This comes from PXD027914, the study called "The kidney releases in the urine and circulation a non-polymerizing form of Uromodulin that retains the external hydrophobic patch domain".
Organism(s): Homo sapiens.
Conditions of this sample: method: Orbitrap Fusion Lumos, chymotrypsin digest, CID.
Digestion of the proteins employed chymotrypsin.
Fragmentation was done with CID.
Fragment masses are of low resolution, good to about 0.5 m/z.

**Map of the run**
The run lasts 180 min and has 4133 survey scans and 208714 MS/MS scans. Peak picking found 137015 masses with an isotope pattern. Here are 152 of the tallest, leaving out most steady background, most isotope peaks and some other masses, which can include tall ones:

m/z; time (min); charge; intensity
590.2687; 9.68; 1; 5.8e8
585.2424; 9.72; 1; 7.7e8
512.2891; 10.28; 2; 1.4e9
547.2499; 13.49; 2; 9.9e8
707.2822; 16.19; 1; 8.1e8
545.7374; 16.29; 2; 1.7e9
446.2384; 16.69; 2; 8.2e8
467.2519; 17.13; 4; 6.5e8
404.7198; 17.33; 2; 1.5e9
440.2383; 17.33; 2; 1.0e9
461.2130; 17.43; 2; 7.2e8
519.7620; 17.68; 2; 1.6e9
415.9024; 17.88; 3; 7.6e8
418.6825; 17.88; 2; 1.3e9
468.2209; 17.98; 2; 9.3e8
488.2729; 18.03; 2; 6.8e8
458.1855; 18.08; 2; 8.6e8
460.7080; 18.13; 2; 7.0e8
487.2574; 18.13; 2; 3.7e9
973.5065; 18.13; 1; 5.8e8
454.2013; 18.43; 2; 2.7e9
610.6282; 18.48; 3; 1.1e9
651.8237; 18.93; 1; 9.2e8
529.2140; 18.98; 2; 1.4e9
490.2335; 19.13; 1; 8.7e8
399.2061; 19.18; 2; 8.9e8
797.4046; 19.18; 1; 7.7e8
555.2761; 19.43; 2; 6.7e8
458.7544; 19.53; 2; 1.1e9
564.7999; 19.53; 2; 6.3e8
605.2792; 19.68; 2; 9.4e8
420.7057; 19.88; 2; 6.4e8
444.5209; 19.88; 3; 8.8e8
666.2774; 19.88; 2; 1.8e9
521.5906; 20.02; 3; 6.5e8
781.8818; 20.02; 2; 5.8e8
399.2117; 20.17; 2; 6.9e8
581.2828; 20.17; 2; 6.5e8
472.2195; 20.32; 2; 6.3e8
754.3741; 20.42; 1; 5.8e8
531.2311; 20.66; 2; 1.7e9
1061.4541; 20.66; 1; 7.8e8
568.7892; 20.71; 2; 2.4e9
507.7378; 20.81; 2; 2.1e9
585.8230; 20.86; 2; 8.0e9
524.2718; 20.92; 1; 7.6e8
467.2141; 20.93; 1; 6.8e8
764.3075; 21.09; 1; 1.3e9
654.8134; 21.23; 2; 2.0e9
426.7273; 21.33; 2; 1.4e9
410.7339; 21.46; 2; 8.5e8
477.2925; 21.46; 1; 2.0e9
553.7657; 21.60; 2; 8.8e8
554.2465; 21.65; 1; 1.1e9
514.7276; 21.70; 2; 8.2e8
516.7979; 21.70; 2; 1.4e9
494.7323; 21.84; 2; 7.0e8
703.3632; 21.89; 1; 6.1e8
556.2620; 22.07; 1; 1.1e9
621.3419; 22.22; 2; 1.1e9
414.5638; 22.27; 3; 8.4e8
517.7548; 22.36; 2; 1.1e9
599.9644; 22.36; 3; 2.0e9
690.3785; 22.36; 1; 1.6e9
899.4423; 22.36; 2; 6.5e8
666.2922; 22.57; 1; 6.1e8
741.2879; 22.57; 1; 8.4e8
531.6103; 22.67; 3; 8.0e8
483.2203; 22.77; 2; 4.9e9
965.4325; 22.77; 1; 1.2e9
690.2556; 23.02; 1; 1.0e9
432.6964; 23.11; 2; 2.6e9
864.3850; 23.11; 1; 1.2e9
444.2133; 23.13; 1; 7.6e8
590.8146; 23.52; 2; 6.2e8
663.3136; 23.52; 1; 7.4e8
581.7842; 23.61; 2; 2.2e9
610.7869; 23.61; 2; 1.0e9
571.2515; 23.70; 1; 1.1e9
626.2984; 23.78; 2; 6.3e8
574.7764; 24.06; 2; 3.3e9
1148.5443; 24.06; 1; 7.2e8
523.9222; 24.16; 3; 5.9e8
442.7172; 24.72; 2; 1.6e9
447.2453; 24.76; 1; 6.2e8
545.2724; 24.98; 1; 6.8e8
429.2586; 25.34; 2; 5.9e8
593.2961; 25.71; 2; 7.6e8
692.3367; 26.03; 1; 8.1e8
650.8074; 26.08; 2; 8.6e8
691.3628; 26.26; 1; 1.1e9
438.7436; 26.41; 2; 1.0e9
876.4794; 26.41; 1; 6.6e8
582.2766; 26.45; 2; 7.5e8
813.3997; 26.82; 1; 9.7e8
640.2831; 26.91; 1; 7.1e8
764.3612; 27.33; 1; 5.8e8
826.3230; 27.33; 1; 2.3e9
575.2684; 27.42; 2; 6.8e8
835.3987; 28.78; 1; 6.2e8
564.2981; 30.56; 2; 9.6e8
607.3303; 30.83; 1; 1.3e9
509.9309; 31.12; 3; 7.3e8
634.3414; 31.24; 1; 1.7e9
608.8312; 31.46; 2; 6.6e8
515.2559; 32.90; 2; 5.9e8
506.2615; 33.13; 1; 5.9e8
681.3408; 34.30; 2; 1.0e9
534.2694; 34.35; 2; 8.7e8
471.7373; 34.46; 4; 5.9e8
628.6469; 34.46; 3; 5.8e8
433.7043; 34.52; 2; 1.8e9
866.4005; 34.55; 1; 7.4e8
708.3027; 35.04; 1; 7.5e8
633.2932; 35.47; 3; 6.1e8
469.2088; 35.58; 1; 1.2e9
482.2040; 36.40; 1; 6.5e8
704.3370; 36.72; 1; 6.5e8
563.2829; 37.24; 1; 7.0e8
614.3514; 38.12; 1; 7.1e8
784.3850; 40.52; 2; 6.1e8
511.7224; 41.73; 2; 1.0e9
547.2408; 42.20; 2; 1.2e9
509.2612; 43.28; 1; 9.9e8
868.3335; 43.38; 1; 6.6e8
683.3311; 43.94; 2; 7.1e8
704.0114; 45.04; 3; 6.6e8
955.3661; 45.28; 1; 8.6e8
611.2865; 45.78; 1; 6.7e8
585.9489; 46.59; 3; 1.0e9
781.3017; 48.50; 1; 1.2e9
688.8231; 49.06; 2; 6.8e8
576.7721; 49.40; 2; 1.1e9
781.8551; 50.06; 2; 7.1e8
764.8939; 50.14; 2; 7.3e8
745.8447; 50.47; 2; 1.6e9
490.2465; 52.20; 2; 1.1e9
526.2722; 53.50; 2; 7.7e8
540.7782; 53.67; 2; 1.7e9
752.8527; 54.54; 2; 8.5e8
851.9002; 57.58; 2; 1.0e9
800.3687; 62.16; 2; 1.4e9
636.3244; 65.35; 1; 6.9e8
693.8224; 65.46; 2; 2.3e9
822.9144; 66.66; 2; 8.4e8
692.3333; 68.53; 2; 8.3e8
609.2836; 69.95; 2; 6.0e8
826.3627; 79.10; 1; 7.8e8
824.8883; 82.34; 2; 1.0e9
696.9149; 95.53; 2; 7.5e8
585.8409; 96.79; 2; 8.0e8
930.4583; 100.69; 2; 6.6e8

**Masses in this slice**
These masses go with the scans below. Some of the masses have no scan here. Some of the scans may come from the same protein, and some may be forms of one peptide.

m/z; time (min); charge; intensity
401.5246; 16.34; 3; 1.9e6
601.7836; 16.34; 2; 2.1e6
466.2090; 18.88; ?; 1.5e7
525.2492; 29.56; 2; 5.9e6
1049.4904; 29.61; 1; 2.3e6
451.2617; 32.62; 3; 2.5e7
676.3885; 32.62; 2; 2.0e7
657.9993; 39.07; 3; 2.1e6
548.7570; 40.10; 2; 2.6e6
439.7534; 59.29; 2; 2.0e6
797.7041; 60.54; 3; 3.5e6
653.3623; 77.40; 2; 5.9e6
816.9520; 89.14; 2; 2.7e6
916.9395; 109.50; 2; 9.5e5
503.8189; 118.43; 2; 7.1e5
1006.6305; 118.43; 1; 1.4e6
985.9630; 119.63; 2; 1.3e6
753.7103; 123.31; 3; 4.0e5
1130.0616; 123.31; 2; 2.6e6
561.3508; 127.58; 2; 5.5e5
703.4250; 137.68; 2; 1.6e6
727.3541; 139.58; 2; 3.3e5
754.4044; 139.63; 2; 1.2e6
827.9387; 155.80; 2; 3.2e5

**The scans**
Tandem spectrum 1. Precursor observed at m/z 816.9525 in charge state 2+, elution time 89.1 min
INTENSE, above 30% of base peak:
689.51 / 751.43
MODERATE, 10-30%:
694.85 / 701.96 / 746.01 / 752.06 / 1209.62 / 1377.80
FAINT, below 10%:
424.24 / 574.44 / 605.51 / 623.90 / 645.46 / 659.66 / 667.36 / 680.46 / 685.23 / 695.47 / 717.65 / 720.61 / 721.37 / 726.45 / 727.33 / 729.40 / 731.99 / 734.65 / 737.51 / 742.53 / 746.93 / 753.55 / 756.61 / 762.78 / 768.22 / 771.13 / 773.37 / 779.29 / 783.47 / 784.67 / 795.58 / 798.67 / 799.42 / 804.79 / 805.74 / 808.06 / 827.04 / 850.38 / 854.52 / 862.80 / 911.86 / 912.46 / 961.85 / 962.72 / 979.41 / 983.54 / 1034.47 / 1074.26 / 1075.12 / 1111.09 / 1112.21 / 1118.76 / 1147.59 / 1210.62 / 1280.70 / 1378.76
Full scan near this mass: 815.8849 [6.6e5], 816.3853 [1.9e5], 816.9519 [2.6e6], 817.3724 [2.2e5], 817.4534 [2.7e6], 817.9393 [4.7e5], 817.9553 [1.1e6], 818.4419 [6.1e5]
Peptide call: AALPAPEEAGPERIVI
Certainty: 99%
Other contenders: none close
From: von Willebrand factor A domain-containing protein 1 (VWA1, Q6PCB0)
Peak annotations: 726.45 [y6+], 783.47 [y7+], 983.54 [y9+], 1209.62 [y11+], 605.51 [y11++], 1280.70 [y12+], 1377.80 [y13+], 689.51 [y13++], 746.01 [y14++], 424.24 [b5+], 850.38 [b9+], 701.96 [b14++], 751.43 [b15++], 808.06 [p-H2O++], 1210.62 [y11+ iso1], 1378.76 [y13+ iso1]

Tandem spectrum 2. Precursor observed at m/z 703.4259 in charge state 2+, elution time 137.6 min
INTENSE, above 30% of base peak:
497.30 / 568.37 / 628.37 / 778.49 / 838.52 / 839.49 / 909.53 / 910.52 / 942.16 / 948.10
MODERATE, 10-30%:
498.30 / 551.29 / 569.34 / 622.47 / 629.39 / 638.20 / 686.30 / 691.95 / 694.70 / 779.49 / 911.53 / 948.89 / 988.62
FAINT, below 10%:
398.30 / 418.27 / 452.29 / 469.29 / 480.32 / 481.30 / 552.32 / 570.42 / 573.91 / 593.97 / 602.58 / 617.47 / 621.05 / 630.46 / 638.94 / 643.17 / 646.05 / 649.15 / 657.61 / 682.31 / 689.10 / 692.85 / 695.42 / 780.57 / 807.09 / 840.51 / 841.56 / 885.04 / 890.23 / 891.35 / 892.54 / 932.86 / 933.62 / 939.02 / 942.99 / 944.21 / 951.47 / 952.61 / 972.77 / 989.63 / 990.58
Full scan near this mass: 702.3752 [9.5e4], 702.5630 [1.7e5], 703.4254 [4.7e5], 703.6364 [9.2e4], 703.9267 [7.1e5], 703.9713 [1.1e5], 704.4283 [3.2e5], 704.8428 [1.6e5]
Peptide call: VGQLVAPLPLGTGAL
Certainty: 90%
Other contenders: none close
From: von Willebrand factor A domain-containing protein 1 (VWA1, Q6PCB0)
Peak annotations: 418.27 [y5+], 628.37 [y7+], 838.52 [y9+], 909.53 [y10+], 398.30 [b4+], 497.30 [b5+], 568.37 [b6+], 778.49 [b8+], 988.62 [b10+], 480.32 [b5-NH3+], 551.29 [b6-NH3+], 469.29 [a5+], 694.70 [p-H2O++], 481.30 [b5-NH3+ iso1], 498.30 [b5+ iso1], 552.32 [b6-NH3+ iso1], 569.34 [b6+ iso1], 629.39 [y7+ iso1]

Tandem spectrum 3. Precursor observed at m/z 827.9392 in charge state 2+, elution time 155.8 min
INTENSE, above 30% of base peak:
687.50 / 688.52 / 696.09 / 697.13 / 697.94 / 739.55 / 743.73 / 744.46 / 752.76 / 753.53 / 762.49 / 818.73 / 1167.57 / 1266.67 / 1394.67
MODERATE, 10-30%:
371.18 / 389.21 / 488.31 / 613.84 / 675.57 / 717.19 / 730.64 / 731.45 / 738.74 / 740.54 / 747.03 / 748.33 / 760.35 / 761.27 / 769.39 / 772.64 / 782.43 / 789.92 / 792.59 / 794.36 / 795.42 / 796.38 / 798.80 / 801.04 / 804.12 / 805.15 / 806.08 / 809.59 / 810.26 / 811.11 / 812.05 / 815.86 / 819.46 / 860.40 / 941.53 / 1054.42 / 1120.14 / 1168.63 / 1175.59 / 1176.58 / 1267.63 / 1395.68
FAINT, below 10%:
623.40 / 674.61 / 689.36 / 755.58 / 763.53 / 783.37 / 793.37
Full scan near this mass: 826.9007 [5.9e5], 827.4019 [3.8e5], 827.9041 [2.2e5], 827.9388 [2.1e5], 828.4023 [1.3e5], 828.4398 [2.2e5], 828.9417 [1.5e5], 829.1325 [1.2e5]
Peptide call: FVDVDDLHIIVQEL
Certainty: 99%
Other contenders: none close
From: von Willebrand factor A domain-containing protein 1 (VWA1, Q6PCB0)
Peak annotations: 389.21 [y3+], 488.31 [y4+], 941.53 [b8+], 1054.42 [b9+], 1167.57 [b10+], 1266.67 [b11+], 1394.67 [b12+], 762.49 [b13++], 371.18 [y3-H2O+], 818.73 [p-H2O++], 1168.63 [b10+ iso1], 1267.63 [b11+ iso1], 1395.68 [b12+ iso1]

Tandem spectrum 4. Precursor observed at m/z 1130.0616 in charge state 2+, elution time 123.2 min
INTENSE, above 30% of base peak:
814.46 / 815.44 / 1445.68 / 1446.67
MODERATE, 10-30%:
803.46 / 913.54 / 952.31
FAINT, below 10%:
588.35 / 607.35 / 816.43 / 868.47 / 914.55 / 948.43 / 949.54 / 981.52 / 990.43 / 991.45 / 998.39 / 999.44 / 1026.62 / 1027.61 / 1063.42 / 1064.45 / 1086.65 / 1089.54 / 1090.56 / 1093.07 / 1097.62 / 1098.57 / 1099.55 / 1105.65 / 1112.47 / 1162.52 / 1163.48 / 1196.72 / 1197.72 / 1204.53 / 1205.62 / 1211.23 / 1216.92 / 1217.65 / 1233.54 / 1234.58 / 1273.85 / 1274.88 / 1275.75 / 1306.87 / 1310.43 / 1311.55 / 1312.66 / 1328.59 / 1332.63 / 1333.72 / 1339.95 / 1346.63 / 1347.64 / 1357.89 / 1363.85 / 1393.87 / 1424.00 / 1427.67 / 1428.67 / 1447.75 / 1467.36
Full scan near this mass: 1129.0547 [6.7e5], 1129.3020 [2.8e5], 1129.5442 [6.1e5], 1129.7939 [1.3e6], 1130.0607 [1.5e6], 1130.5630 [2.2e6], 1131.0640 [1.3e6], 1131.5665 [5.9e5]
Peptide call: AGLDPDTDYDVALVPESNVRL
Certainty: 90%
Other contenders: none close
From: von Willebrand factor A domain-containing protein 1 (VWA1, Q6PCB0)
Peak annotations: 588.35 [y5+], 814.46 [y7+], 913.54 [y8+], 1026.62 [y9+], 1097.62 [y10+], 1196.72 [y11+], 952.31 [y17++], 948.43 [b9+], 1063.42 [b10+], 1162.52 [b11+], 1233.54 [b12+], 1346.63 [b13+], 1445.68 [b14+], 1328.59 [b13-H2O+], 1427.67 [b14-H2O+], 815.44 [y7+ iso1], 914.55 [y8+ iso1], 1027.61 [y9+ iso1], 1098.57 [y10+ iso1], 1163.48 [b11+ iso1], 1197.72 [y11+ iso1], 1234.58 [b12+ iso1], 1347.64 [b13+ iso1], 1428.67 [b14-H2O+ iso1], 1446.67 [b14+ iso1]

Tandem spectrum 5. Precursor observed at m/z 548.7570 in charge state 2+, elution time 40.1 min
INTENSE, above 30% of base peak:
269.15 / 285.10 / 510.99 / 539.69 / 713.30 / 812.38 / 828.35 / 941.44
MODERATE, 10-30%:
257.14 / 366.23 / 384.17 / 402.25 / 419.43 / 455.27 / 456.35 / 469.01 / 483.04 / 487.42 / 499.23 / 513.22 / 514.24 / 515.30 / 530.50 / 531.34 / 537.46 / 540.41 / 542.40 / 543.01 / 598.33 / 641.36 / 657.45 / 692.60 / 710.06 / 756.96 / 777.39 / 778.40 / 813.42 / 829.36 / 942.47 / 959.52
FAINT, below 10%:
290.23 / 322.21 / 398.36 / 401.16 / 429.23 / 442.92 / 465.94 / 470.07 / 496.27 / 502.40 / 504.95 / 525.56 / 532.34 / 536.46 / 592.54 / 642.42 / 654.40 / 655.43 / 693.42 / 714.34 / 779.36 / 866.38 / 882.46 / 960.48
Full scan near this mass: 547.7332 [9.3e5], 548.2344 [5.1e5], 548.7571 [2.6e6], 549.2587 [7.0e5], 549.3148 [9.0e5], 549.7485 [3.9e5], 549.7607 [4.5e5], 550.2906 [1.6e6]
Peptide call: HFVDVDDLH
Certainty: 99%
Other contenders: none close
From: von Willebrand factor A domain-containing protein 1 (VWA1, Q6PCB0)
Peak annotations: 269.15 [y2+], 713.30 [y6+], 812.38 [y7+], 959.52 [y8+], 285.10 [b2+], 828.35 [b7+], 941.44 [b8+], 366.23 [b3-H2O+], 257.14 [a2+], 384.17 [y3+ or b3+], 499.23 [y4+ or b4+], 598.33 [b5+ or y5+], 539.69 [p-H2O++], 714.34 [y6+ iso1], 813.42 [y7+ iso1], 829.36 [b7+ iso1], 942.47 [b8+ iso1], 960.48 [y8+ iso1]

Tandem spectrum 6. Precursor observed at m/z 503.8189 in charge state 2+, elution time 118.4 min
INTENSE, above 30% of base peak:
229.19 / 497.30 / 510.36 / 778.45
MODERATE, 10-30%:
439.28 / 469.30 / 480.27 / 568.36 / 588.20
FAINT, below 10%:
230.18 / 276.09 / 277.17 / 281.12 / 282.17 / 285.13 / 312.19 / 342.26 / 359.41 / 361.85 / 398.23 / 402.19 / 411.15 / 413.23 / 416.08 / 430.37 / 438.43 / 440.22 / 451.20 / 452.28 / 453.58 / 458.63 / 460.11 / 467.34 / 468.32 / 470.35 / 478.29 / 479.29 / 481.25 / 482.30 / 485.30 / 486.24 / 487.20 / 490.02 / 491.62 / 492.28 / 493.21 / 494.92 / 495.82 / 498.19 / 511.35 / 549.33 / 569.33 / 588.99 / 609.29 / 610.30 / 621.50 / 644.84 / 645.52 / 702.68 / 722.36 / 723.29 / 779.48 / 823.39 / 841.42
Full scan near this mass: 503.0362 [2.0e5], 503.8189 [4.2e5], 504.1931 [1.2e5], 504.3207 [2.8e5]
Against scan 2, this peptide measures about 399.21 Da lighter. Recurring here: scan 2's b4+, b5+, b6+ and b8+. Shifted by that mass: scan 2's y7+ to 229.19 (y2+ here), y9+ to 439.28 (y4+ here), y10+ to 510.36 (y5+ here).
Peptide call: VGQLVAPLPL
Certainty: 99%
Other contenders: none close
From: von Willebrand factor A domain-containing protein 1 (VWA1, Q6PCB0)
Peak annotations: 229.19 [y2+], 342.26 [y3+], 439.28 [y4+], 510.36 [y5+], 285.13 [b3+], 398.23 [b4+], 497.30 [b5+], 568.36 [b6+], 778.45 [b8+], 492.28 [y5-H2O+], 479.29 [b5-H2O+], 480.27 [b5-NH3+], 469.30 [a5+], 494.92 [p-H2O++], 440.22 [y4+ iso1], 481.25 [b5-NH3+ iso1], 498.19 [b5+ iso1], 511.35 [y5+ iso1], 569.33 [b6+ iso1], 779.48 [b8+ iso1]

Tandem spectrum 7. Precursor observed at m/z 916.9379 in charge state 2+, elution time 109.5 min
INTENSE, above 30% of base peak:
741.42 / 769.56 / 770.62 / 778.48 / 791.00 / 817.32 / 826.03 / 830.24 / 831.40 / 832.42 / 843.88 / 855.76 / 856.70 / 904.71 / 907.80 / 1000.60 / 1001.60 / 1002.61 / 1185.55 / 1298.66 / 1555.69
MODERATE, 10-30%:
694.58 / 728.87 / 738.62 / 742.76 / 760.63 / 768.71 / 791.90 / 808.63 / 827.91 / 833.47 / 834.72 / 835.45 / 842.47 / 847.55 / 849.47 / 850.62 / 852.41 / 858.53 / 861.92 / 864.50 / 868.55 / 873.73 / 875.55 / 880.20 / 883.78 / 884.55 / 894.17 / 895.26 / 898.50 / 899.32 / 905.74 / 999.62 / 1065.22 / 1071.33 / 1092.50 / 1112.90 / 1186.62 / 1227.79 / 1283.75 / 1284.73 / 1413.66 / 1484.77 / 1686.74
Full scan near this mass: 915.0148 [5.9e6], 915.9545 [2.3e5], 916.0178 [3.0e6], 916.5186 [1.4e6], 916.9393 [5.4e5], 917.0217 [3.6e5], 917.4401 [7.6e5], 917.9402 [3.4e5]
Peptide call: RLDEAGVTDEVLDAAMQ
Certainty: 99%
Other contenders: none close
From: Protein-tyrosine sulfotransferase 2 (TPST2, O60704)
Peak annotations: 1092.50 [y10+], 741.42 [b7+], 842.47 [b8+], 1185.55 [b11+], 1298.66 [b12+], 1413.66 [b13+], 1484.77 [b14+], 1555.69 [b15+], 778.48 [b15++], 1686.74 [b16+], 843.88 [b16++], 907.80 [p-H2O++], 1186.62 [b11+ iso1]

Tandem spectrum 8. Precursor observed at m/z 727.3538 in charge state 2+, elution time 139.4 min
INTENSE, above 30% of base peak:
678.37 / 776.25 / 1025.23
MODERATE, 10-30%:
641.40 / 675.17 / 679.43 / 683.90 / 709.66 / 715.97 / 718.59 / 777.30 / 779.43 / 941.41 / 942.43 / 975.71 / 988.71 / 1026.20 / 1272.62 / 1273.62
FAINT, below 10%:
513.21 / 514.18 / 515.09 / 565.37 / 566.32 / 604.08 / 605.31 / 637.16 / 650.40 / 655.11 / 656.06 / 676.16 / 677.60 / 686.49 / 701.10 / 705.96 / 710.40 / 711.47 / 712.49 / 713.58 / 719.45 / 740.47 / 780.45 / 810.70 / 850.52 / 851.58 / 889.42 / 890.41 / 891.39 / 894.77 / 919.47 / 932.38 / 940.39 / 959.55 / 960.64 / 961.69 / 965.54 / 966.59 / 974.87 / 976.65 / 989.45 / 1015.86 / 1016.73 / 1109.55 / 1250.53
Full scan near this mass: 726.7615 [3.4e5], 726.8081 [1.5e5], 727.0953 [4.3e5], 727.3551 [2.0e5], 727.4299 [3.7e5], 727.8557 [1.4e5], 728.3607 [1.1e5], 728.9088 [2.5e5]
Peptide call: AWPPLLTADSGYY
Certainty: 99%
Other contenders: none close
From: von Willebrand factor A domain-containing protein 1 (VWA1, Q6PCB0)
Peak annotations: 604.08 [y5+], 675.17 [y6+], 776.25 [y7+], 889.42 [y8+], 565.37 [b5+], 678.37 [b6+], 779.43 [b7+], 850.52 [b8+], 965.54 [b9+], 1109.55 [b11+], 1272.62 [b12+], 650.40 [a6+], 718.59 [p-H2O++], 676.16 [y6+ iso1], 777.30 [y7+ iso1]

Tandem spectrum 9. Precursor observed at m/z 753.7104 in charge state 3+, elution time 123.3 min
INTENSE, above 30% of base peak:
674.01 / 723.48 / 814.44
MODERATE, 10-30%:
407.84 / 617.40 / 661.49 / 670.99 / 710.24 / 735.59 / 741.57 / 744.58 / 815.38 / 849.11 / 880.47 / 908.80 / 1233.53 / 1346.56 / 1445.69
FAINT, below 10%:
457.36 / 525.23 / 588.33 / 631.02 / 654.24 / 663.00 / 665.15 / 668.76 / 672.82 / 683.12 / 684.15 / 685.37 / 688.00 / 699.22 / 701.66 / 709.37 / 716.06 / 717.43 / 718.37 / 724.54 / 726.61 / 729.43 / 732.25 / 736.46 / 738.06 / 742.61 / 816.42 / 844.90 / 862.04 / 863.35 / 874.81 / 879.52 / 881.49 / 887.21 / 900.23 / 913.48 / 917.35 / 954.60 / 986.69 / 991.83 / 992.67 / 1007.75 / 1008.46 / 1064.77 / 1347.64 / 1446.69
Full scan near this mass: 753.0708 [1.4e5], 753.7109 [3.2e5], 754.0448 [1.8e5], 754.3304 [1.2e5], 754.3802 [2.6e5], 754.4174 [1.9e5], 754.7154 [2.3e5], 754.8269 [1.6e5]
Same neutral mass as scan 4, at another charge and at about the same time. The peaks in common include scan 4's b12+, b13+, b14+, y5+, y7+ and y8+.
Peptide call: AGLDPDTDYDVALVPESNVRL
Certainty: 90%
Other contenders: none close
From: von Willebrand factor A domain-containing protein 1 (VWA1, Q6PCB0)
Peak annotations: 588.33 [y5+], 717.43 [y6+], 814.44 [y7+], 407.84 [y7++], 913.48 [y8+], 457.36 [y8++], 738.06 [y13++], 1233.53 [b12+], 617.40 [b12++], 1346.56 [b13+], 674.01 [b13++], 1445.69 [b14+], 723.48 [b14++], 986.69 [b19++], 1064.77 [b20++], 815.38 [y7+ iso1], 1347.64 [b13+ iso1], 1446.69 [b14+ iso1]

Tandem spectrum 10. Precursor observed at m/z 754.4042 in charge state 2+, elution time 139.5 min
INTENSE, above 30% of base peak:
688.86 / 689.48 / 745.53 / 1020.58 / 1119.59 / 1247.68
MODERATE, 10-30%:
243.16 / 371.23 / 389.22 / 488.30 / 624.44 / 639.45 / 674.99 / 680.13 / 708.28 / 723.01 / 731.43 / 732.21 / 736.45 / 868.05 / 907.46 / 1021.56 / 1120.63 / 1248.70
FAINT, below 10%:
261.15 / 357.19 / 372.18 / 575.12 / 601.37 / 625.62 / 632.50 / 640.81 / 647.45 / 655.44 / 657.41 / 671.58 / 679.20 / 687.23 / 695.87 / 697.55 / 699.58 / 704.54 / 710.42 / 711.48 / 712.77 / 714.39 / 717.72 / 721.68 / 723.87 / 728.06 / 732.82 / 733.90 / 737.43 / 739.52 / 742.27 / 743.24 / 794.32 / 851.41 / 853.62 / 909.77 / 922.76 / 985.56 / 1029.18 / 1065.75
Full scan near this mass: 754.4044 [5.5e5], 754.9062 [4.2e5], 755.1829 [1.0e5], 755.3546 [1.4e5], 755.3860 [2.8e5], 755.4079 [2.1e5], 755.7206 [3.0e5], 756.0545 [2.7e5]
Compared with scan 3, the neutral mass is about 147.07 Da lighter. The peaks in common include that scan's y3+ and y4+. Shifted by that mass: that scan's b8+ to 794.32 (b7+ here), b9+ to 907.46 (b8+ here), b10+ to 1020.58 (b9+ here), b11+ to 1119.59 (b10+ here), b12+ to 1247.68 (b11+ here).
Peptide call: VDVDDLHIIVQEL
Certainty: 99%
Other contenders: none close
From: von Willebrand factor A domain-containing protein 1 (VWA1, Q6PCB0)
Peak annotations: 261.15 [y2+], 389.22 [y3+], 488.30 [y4+], 601.37 [y5+], 714.39 [y6+], 851.41 [y7+], 647.45 [y11++], 657.41 [b6+], 794.32 [b7+], 907.46 [b8+], 1020.58 [b9+], 1119.59 [b10+], 1247.68 [b11+], 624.44 [b11++], 688.86 [b12++], 243.16 [y2-H2O+], 371.23 [y3-H2O+], 745.53 [p-H2O++], 1021.56 [b9+ iso1], 1120.63 [b10+ iso1], 1248.70 [b11+ iso1]

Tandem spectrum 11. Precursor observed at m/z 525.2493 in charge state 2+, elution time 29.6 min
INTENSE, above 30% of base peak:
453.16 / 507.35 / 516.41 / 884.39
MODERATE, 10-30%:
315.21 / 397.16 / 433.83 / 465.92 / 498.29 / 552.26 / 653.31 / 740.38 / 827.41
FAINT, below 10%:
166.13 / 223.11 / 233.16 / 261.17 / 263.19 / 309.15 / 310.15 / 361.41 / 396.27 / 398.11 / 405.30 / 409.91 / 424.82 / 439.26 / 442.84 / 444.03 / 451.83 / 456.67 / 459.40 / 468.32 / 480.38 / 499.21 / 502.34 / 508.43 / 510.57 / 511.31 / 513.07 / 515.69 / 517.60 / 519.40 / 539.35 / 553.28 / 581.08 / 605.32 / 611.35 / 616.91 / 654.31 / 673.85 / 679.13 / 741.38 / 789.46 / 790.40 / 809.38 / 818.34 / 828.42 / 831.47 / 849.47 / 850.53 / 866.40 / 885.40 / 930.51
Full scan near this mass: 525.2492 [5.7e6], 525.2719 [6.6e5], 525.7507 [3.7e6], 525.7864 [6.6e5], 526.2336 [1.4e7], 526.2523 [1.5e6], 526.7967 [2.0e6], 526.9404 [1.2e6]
Peptide call: HATEITSSGF
Certainty: 99%
Other contenders: none close
From: von Willebrand factor A domain-containing protein 1 (VWA1, Q6PCB0)
Peak annotations: 166.13 [y1+], 223.11 [y2+], 397.16 [y4+], 498.29 [y5+], 611.35 [y6+], 439.26 [b4+], 552.26 [b5+], 653.31 [b6+], 827.41 [b8+], 884.39 [b9+], 433.83 [b9-H2O++], 740.38 [y7+ or b7+], 516.41 [p-H2O++], 398.11 [y4+ iso1], 499.21 [y5+ iso1], 553.28 [b5+ iso1], 654.31 [b6+ iso1], 828.42 [b8+ iso1], 885.40 [b9+ iso1]

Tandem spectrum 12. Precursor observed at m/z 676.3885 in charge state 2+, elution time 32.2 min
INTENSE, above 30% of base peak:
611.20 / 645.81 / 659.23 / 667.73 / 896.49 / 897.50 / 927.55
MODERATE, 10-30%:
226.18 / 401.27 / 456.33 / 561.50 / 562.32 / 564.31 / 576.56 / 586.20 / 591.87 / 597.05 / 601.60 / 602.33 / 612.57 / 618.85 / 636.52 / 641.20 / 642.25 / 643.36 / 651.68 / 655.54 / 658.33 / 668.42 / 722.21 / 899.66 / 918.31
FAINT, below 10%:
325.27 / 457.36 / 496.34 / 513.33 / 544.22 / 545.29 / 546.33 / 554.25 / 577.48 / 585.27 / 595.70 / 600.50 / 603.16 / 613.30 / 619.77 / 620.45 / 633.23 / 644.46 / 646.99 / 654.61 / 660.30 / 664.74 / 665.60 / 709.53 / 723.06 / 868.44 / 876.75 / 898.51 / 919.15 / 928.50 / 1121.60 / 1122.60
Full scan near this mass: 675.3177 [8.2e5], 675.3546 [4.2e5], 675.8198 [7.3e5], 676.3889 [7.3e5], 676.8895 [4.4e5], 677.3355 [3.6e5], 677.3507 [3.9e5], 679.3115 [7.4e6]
Peptide call: AEASGARPGVPKVL
Certainty: 99%
Other contenders: none close
From: von Willebrand factor A domain-containing protein 1 (VWA1, Q6PCB0)
Peak annotations: 456.33 [y4+], 612.57 [y6+], 709.53 [y7+], 576.56 [y12++], 641.20 [y13++], 643.36 [b7+], 896.49 [b10+], 1121.60 [b12+], 611.20 [b13++], 868.44 [a10+], 667.73 [p-H2O++], 457.36 [y4+ iso1], 644.46 [b7+ iso1], 897.50 [b10+ iso1]

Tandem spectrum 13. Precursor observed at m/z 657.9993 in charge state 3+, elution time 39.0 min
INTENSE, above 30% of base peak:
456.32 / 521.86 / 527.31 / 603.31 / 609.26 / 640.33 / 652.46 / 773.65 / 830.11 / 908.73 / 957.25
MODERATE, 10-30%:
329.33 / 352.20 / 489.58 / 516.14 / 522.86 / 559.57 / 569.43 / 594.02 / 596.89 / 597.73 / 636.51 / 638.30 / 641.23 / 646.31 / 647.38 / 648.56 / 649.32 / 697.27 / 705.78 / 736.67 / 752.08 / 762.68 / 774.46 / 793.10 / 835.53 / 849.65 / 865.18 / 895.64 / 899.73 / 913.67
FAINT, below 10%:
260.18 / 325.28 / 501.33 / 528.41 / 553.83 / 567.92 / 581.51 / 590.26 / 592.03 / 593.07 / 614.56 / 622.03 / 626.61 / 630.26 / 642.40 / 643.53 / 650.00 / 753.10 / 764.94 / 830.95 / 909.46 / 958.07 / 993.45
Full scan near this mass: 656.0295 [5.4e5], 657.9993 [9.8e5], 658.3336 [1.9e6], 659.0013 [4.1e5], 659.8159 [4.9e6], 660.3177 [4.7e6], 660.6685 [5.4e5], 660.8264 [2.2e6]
Peptide call: RSGAERGPPASAPRGDLMF
Certainty: 55%
Other contenders: none close
From: von Willebrand factor A domain-containing protein 1 (VWA1, Q6PCB0), if the peptide is right
Peak annotations: 835.53 [y7+], 993.45 [y9+], 581.51 [y11++], 736.67 [y14++], 865.18 [y17++], 908.73 [y18++], 501.33 [b5+], 329.33 [b6++], 569.43 [b12++], 521.86 [b16+++], 603.31 [b18+++], 640.33 [b6-NH3+], 641.23 [b6-NH3+ iso1]

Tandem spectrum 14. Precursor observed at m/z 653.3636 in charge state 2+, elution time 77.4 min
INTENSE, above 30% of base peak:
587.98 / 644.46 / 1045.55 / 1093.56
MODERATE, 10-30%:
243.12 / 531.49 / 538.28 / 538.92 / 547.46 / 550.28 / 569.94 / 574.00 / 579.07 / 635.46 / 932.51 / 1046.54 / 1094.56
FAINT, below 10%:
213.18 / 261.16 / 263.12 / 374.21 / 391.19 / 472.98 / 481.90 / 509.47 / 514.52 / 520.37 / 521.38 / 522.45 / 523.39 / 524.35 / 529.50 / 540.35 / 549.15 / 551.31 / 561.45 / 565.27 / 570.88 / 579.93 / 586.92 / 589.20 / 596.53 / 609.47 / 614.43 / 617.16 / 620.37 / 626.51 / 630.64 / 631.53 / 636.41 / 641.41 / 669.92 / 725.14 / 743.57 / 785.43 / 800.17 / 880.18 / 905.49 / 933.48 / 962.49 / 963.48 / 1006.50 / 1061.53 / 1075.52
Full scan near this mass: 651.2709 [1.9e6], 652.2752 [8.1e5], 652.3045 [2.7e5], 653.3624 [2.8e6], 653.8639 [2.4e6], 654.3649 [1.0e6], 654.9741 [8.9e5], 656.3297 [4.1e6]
Peptide call: IVSTGRGNFLEL
Certainty: 99%
Other contenders: none close
From: von Willebrand factor A domain-containing protein 1 (VWA1, Q6PCB0)
Peak annotations: 261.16 [y2+], 374.21 [y3+], 521.38 [y4+], 635.46 [y5+], 905.49 [y8+], 1006.50 [y9+], 1093.56 [y10+], 547.46 [y10++], 213.18 [b2+], 614.43 [b6+], 785.43 [b8+], 932.51 [b9+], 1045.55 [b10+], 523.39 [b10++], 243.12 [y2-H2O+], 1075.52 [y10-H2O+], 538.28 [y10-H2O++], 587.98 [b11++ or y11-H2O++], 644.46 [p-H2O++], 636.41 [y5+ iso1], 933.48 [b9+ iso1], 1046.54 [b10+ iso1], 1094.56 [y10+ iso1]

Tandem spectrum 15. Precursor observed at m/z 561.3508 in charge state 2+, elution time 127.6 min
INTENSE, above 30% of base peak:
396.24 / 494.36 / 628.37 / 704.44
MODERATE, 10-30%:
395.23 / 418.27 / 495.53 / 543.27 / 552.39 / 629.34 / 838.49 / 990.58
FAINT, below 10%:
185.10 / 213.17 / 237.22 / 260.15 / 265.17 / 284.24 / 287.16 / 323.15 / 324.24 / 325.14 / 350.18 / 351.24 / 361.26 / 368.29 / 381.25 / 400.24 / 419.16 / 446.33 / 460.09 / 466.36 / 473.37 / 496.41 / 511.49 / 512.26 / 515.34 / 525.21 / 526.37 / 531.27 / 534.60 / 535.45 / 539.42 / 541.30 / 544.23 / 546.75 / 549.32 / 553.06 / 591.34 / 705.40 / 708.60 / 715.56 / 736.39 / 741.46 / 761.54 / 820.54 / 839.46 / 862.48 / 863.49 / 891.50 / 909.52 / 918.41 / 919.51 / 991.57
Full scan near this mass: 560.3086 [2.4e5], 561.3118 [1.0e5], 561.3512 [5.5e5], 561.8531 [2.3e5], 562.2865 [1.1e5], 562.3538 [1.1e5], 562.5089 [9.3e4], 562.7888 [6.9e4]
Relative to scan 2, the neutral mass is about 284.15 Da lighter. The peaks in common include that scan's y5+, y7+, y9+ and y10+. Shifted by that mass: scan 2's b5+ to 213.17 (b2+ here), b6+ to 284.24 (b3+ here), b8+ to 494.36 (b5+ here), b10+ to 704.44 (b7+ here).
Peptide call: LVAPLPLGTGAL
Certainty: 99%
Other contenders: none close
From: von Willebrand factor A domain-containing protein 1 (VWA1, Q6PCB0)
Peak annotations: 260.15 [y3+], 361.26 [y4+], 418.27 [y5+], 531.27 [y6+], 628.37 [y7+], 838.49 [y9+], 909.52 [y10+], 213.17 [b2+], 284.24 [b3+], 494.36 [b5+], 704.44 [b7+], 761.54 [b8+], 862.48 [b9+], 919.51 [b10+], 990.58 [b11+], 891.50 [y10-H2O+], 466.36 [a5+], 552.39 [p-H2O++], 419.16 [y5+ iso1], 495.53 [b5+ iso1], 629.34 [y7+ iso1], 705.40 [b7+ iso1], 839.46 [y9+ iso1], 863.49 [b9+ iso1], 991.57 [b11+ iso1]

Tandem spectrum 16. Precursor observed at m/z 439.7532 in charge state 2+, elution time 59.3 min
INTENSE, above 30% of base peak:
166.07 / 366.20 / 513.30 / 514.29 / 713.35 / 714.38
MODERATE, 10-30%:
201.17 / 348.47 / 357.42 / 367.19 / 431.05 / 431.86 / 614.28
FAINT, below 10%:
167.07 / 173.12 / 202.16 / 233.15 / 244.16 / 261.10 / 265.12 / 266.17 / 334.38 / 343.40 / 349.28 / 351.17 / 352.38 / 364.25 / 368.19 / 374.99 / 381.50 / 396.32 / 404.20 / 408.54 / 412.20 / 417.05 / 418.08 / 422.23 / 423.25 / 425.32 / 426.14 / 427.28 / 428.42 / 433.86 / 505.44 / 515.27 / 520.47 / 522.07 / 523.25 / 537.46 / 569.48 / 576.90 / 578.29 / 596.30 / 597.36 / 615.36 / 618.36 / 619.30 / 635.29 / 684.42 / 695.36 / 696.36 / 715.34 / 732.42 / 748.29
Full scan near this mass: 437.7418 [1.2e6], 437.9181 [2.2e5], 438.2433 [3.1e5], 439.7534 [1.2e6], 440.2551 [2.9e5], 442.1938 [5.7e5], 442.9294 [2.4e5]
Peptide call: KDLGVTVF
Certainty: 99%
Other contenders: none close
From: von Willebrand factor A domain-containing protein 1 (VWA1, Q6PCB0)
Peak annotations: 166.07 [y1+], 265.12 [y2+], 366.20 [y3+], 513.30 [b5+], 614.28 [b6+], 713.35 [b7+], 596.30 [b6-H2O+], 695.36 [b7-H2O+], 431.05 [p-H2O++], 367.19 [y3+ iso1], 514.29 [b5+ iso1], 615.36 [b6+ iso1]

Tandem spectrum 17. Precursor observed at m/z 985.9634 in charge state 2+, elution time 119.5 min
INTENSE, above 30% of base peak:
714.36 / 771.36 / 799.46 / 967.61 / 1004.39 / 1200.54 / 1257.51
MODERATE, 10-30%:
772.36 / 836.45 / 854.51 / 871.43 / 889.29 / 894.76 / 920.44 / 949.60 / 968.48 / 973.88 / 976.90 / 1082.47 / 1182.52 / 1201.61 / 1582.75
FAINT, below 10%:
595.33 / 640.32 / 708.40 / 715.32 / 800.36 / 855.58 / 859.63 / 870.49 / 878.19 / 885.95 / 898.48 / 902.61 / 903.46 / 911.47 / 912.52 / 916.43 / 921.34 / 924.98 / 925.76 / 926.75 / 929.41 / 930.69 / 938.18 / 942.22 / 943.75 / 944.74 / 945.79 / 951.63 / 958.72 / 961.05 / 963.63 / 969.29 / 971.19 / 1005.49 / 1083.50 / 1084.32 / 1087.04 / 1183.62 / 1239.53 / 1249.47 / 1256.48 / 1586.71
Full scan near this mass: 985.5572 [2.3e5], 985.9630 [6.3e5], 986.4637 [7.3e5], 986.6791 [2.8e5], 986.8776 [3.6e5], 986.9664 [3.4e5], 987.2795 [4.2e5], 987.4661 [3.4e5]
Peptide call: VWVTDGGSSDPVGPPMQEL
Certainty: 90%
Other contenders: none close
From: von Willebrand factor A domain-containing protein 1 (VWA1, Q6PCB0)
Peak annotations: 714.36 [y6+], 771.36 [y7+], 870.49 [y8+], 967.61 [y9+], 1082.47 [y10+], 1256.48 [y12+], 1586.71 [y16+], 715.32 [b7+], 889.29 [b9+], 1004.39 [b10+], 1200.54 [b12+], 1257.51 [b13+], 1582.75 [b16+], 640.32 [b6-H2O+], 871.43 [b9-H2O+], 1182.52 [b12-H2O+], 976.90 [p-H2O++], 772.36 [y7+ iso1], 968.48 [y9+ iso1], 1005.49 [b10+ iso1], 1183.62 [b12-H2O+ iso1], 1201.61 [b12+ iso1]

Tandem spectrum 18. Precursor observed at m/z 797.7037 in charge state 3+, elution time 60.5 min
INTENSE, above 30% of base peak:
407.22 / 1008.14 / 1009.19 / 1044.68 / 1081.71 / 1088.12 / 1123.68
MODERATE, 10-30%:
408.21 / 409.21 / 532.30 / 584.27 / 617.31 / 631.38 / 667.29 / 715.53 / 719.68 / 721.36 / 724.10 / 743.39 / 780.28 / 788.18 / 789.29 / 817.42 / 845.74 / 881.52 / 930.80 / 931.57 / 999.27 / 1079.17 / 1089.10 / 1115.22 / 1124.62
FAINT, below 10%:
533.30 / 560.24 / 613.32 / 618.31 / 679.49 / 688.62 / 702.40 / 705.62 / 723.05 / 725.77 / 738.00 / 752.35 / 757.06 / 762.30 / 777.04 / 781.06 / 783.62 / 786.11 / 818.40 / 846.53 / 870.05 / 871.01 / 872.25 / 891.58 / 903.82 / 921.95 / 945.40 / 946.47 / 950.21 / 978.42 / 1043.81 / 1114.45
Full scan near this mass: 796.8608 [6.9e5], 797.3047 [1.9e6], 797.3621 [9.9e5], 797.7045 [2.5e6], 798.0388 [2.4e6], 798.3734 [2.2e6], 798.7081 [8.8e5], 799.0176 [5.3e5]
Peptide call: TEFPFGQHSSGEAAQDAVRASAQ
Certainty: 80%
Other contenders: none close
From: von Willebrand factor A domain-containing protein 1 (VWA1, Q6PCB0), if the peptide is right
Peak annotations: 532.30 [y5+], 631.38 [y6+], 702.40 [y7+], 817.42 [y8+], 945.40 [y9+], 688.62 [b13++], 788.18 [b15++], 845.74 [b16++], 930.80 [b18++], 613.32 [y6-H2O+], 789.29 [b7-H2O+], 533.30 [y5+ iso1]

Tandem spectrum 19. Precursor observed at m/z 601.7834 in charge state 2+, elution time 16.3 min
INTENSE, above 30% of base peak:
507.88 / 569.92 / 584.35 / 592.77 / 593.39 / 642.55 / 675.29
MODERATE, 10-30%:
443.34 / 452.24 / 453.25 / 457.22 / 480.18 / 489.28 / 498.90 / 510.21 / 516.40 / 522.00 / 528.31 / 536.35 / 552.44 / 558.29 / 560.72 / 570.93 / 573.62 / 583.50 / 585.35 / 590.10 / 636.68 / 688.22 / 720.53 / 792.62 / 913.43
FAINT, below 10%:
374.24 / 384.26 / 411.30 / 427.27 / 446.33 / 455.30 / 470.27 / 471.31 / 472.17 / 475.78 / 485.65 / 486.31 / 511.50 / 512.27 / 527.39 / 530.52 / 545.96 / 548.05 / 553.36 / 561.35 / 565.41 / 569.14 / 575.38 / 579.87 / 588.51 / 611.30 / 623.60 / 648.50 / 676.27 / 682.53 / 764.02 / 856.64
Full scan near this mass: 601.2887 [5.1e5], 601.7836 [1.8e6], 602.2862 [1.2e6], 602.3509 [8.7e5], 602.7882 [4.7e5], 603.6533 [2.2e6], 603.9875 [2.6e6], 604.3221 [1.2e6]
Peptide call: AQRM[Oxidation]GDTHTGL
Certainty: 99%
Other contenders: none close
From: von Willebrand factor A domain-containing protein 1 (VWA1, Q6PCB0)
Peak annotations: 427.27 [y4+], 528.31 [y5+], 675.29 [b6+], 913.43 [b8+], 507.88 [b9++], 486.31 [b4-NH3+], 592.77 [p-H2O++], 676.27 [b6+ iso1]

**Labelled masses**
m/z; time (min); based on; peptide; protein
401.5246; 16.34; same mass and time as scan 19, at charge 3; AQRM[Oxidation]GDTHTGL; VWA1
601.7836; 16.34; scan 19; AQRM[Oxidation]GDTHTGL; VWA1
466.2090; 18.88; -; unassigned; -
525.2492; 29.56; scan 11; HATEITSSGF; VWA1
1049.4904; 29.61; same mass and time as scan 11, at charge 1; HATEITSSGF; VWA1
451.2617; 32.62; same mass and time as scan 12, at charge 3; AEASGARPGVPKVL; VWA1
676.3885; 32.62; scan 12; AEASGARPGVPKVL; VWA1
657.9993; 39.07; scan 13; RSGAERGPPASAPRGDLMF (uncertain); VWA1, if the peptide is right
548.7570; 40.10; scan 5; HFVDVDDLH; VWA1
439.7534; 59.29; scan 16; KDLGVTVF; VWA1
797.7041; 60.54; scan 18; TEFPFGQHSSGEAAQDAVRASAQ (uncertain); VWA1, if the peptide is right
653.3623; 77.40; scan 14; IVSTGRGNFLEL; VWA1
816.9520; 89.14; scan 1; AALPAPEEAGPERIVI; VWA1
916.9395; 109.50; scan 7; RLDEAGVTDEVLDAAMQ; TPST2
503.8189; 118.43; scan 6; VGQLVAPLPL; VWA1
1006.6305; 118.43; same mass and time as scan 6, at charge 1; VGQLVAPLPL; VWA1
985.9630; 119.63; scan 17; VWVTDGGSSDPVGPPMQEL; VWA1
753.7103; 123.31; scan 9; AGLDPDTDYDVALVPESNVRL; VWA1
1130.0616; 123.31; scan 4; AGLDPDTDYDVALVPESNVRL; VWA1
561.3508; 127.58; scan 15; LVAPLPLGTGAL; VWA1
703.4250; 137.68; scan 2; VGQLVAPLPLGTGAL; VWA1
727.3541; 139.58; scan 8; AWPPLLTADSGYY; VWA1
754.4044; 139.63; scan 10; VDVDDLHIIVQEL; VWA1
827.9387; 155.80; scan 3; FVDVDDLHIIVQEL; VWA1

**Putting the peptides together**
- Scans 1, 2, 3, 4, 5, 6, 8, 9, 10, 11, 12, 14, 15, 16, 17 and 19: 15 peptides of von Willebrand factor A domain-containing protein 1 (VWA1, Q6PCB0). These scans cover residues 57-71, 105-115, 126-178, 191-205, 219-228, 231-243, 271-291 and 325-340 of its 445 residues. Scans 13 and 18 may belong here too.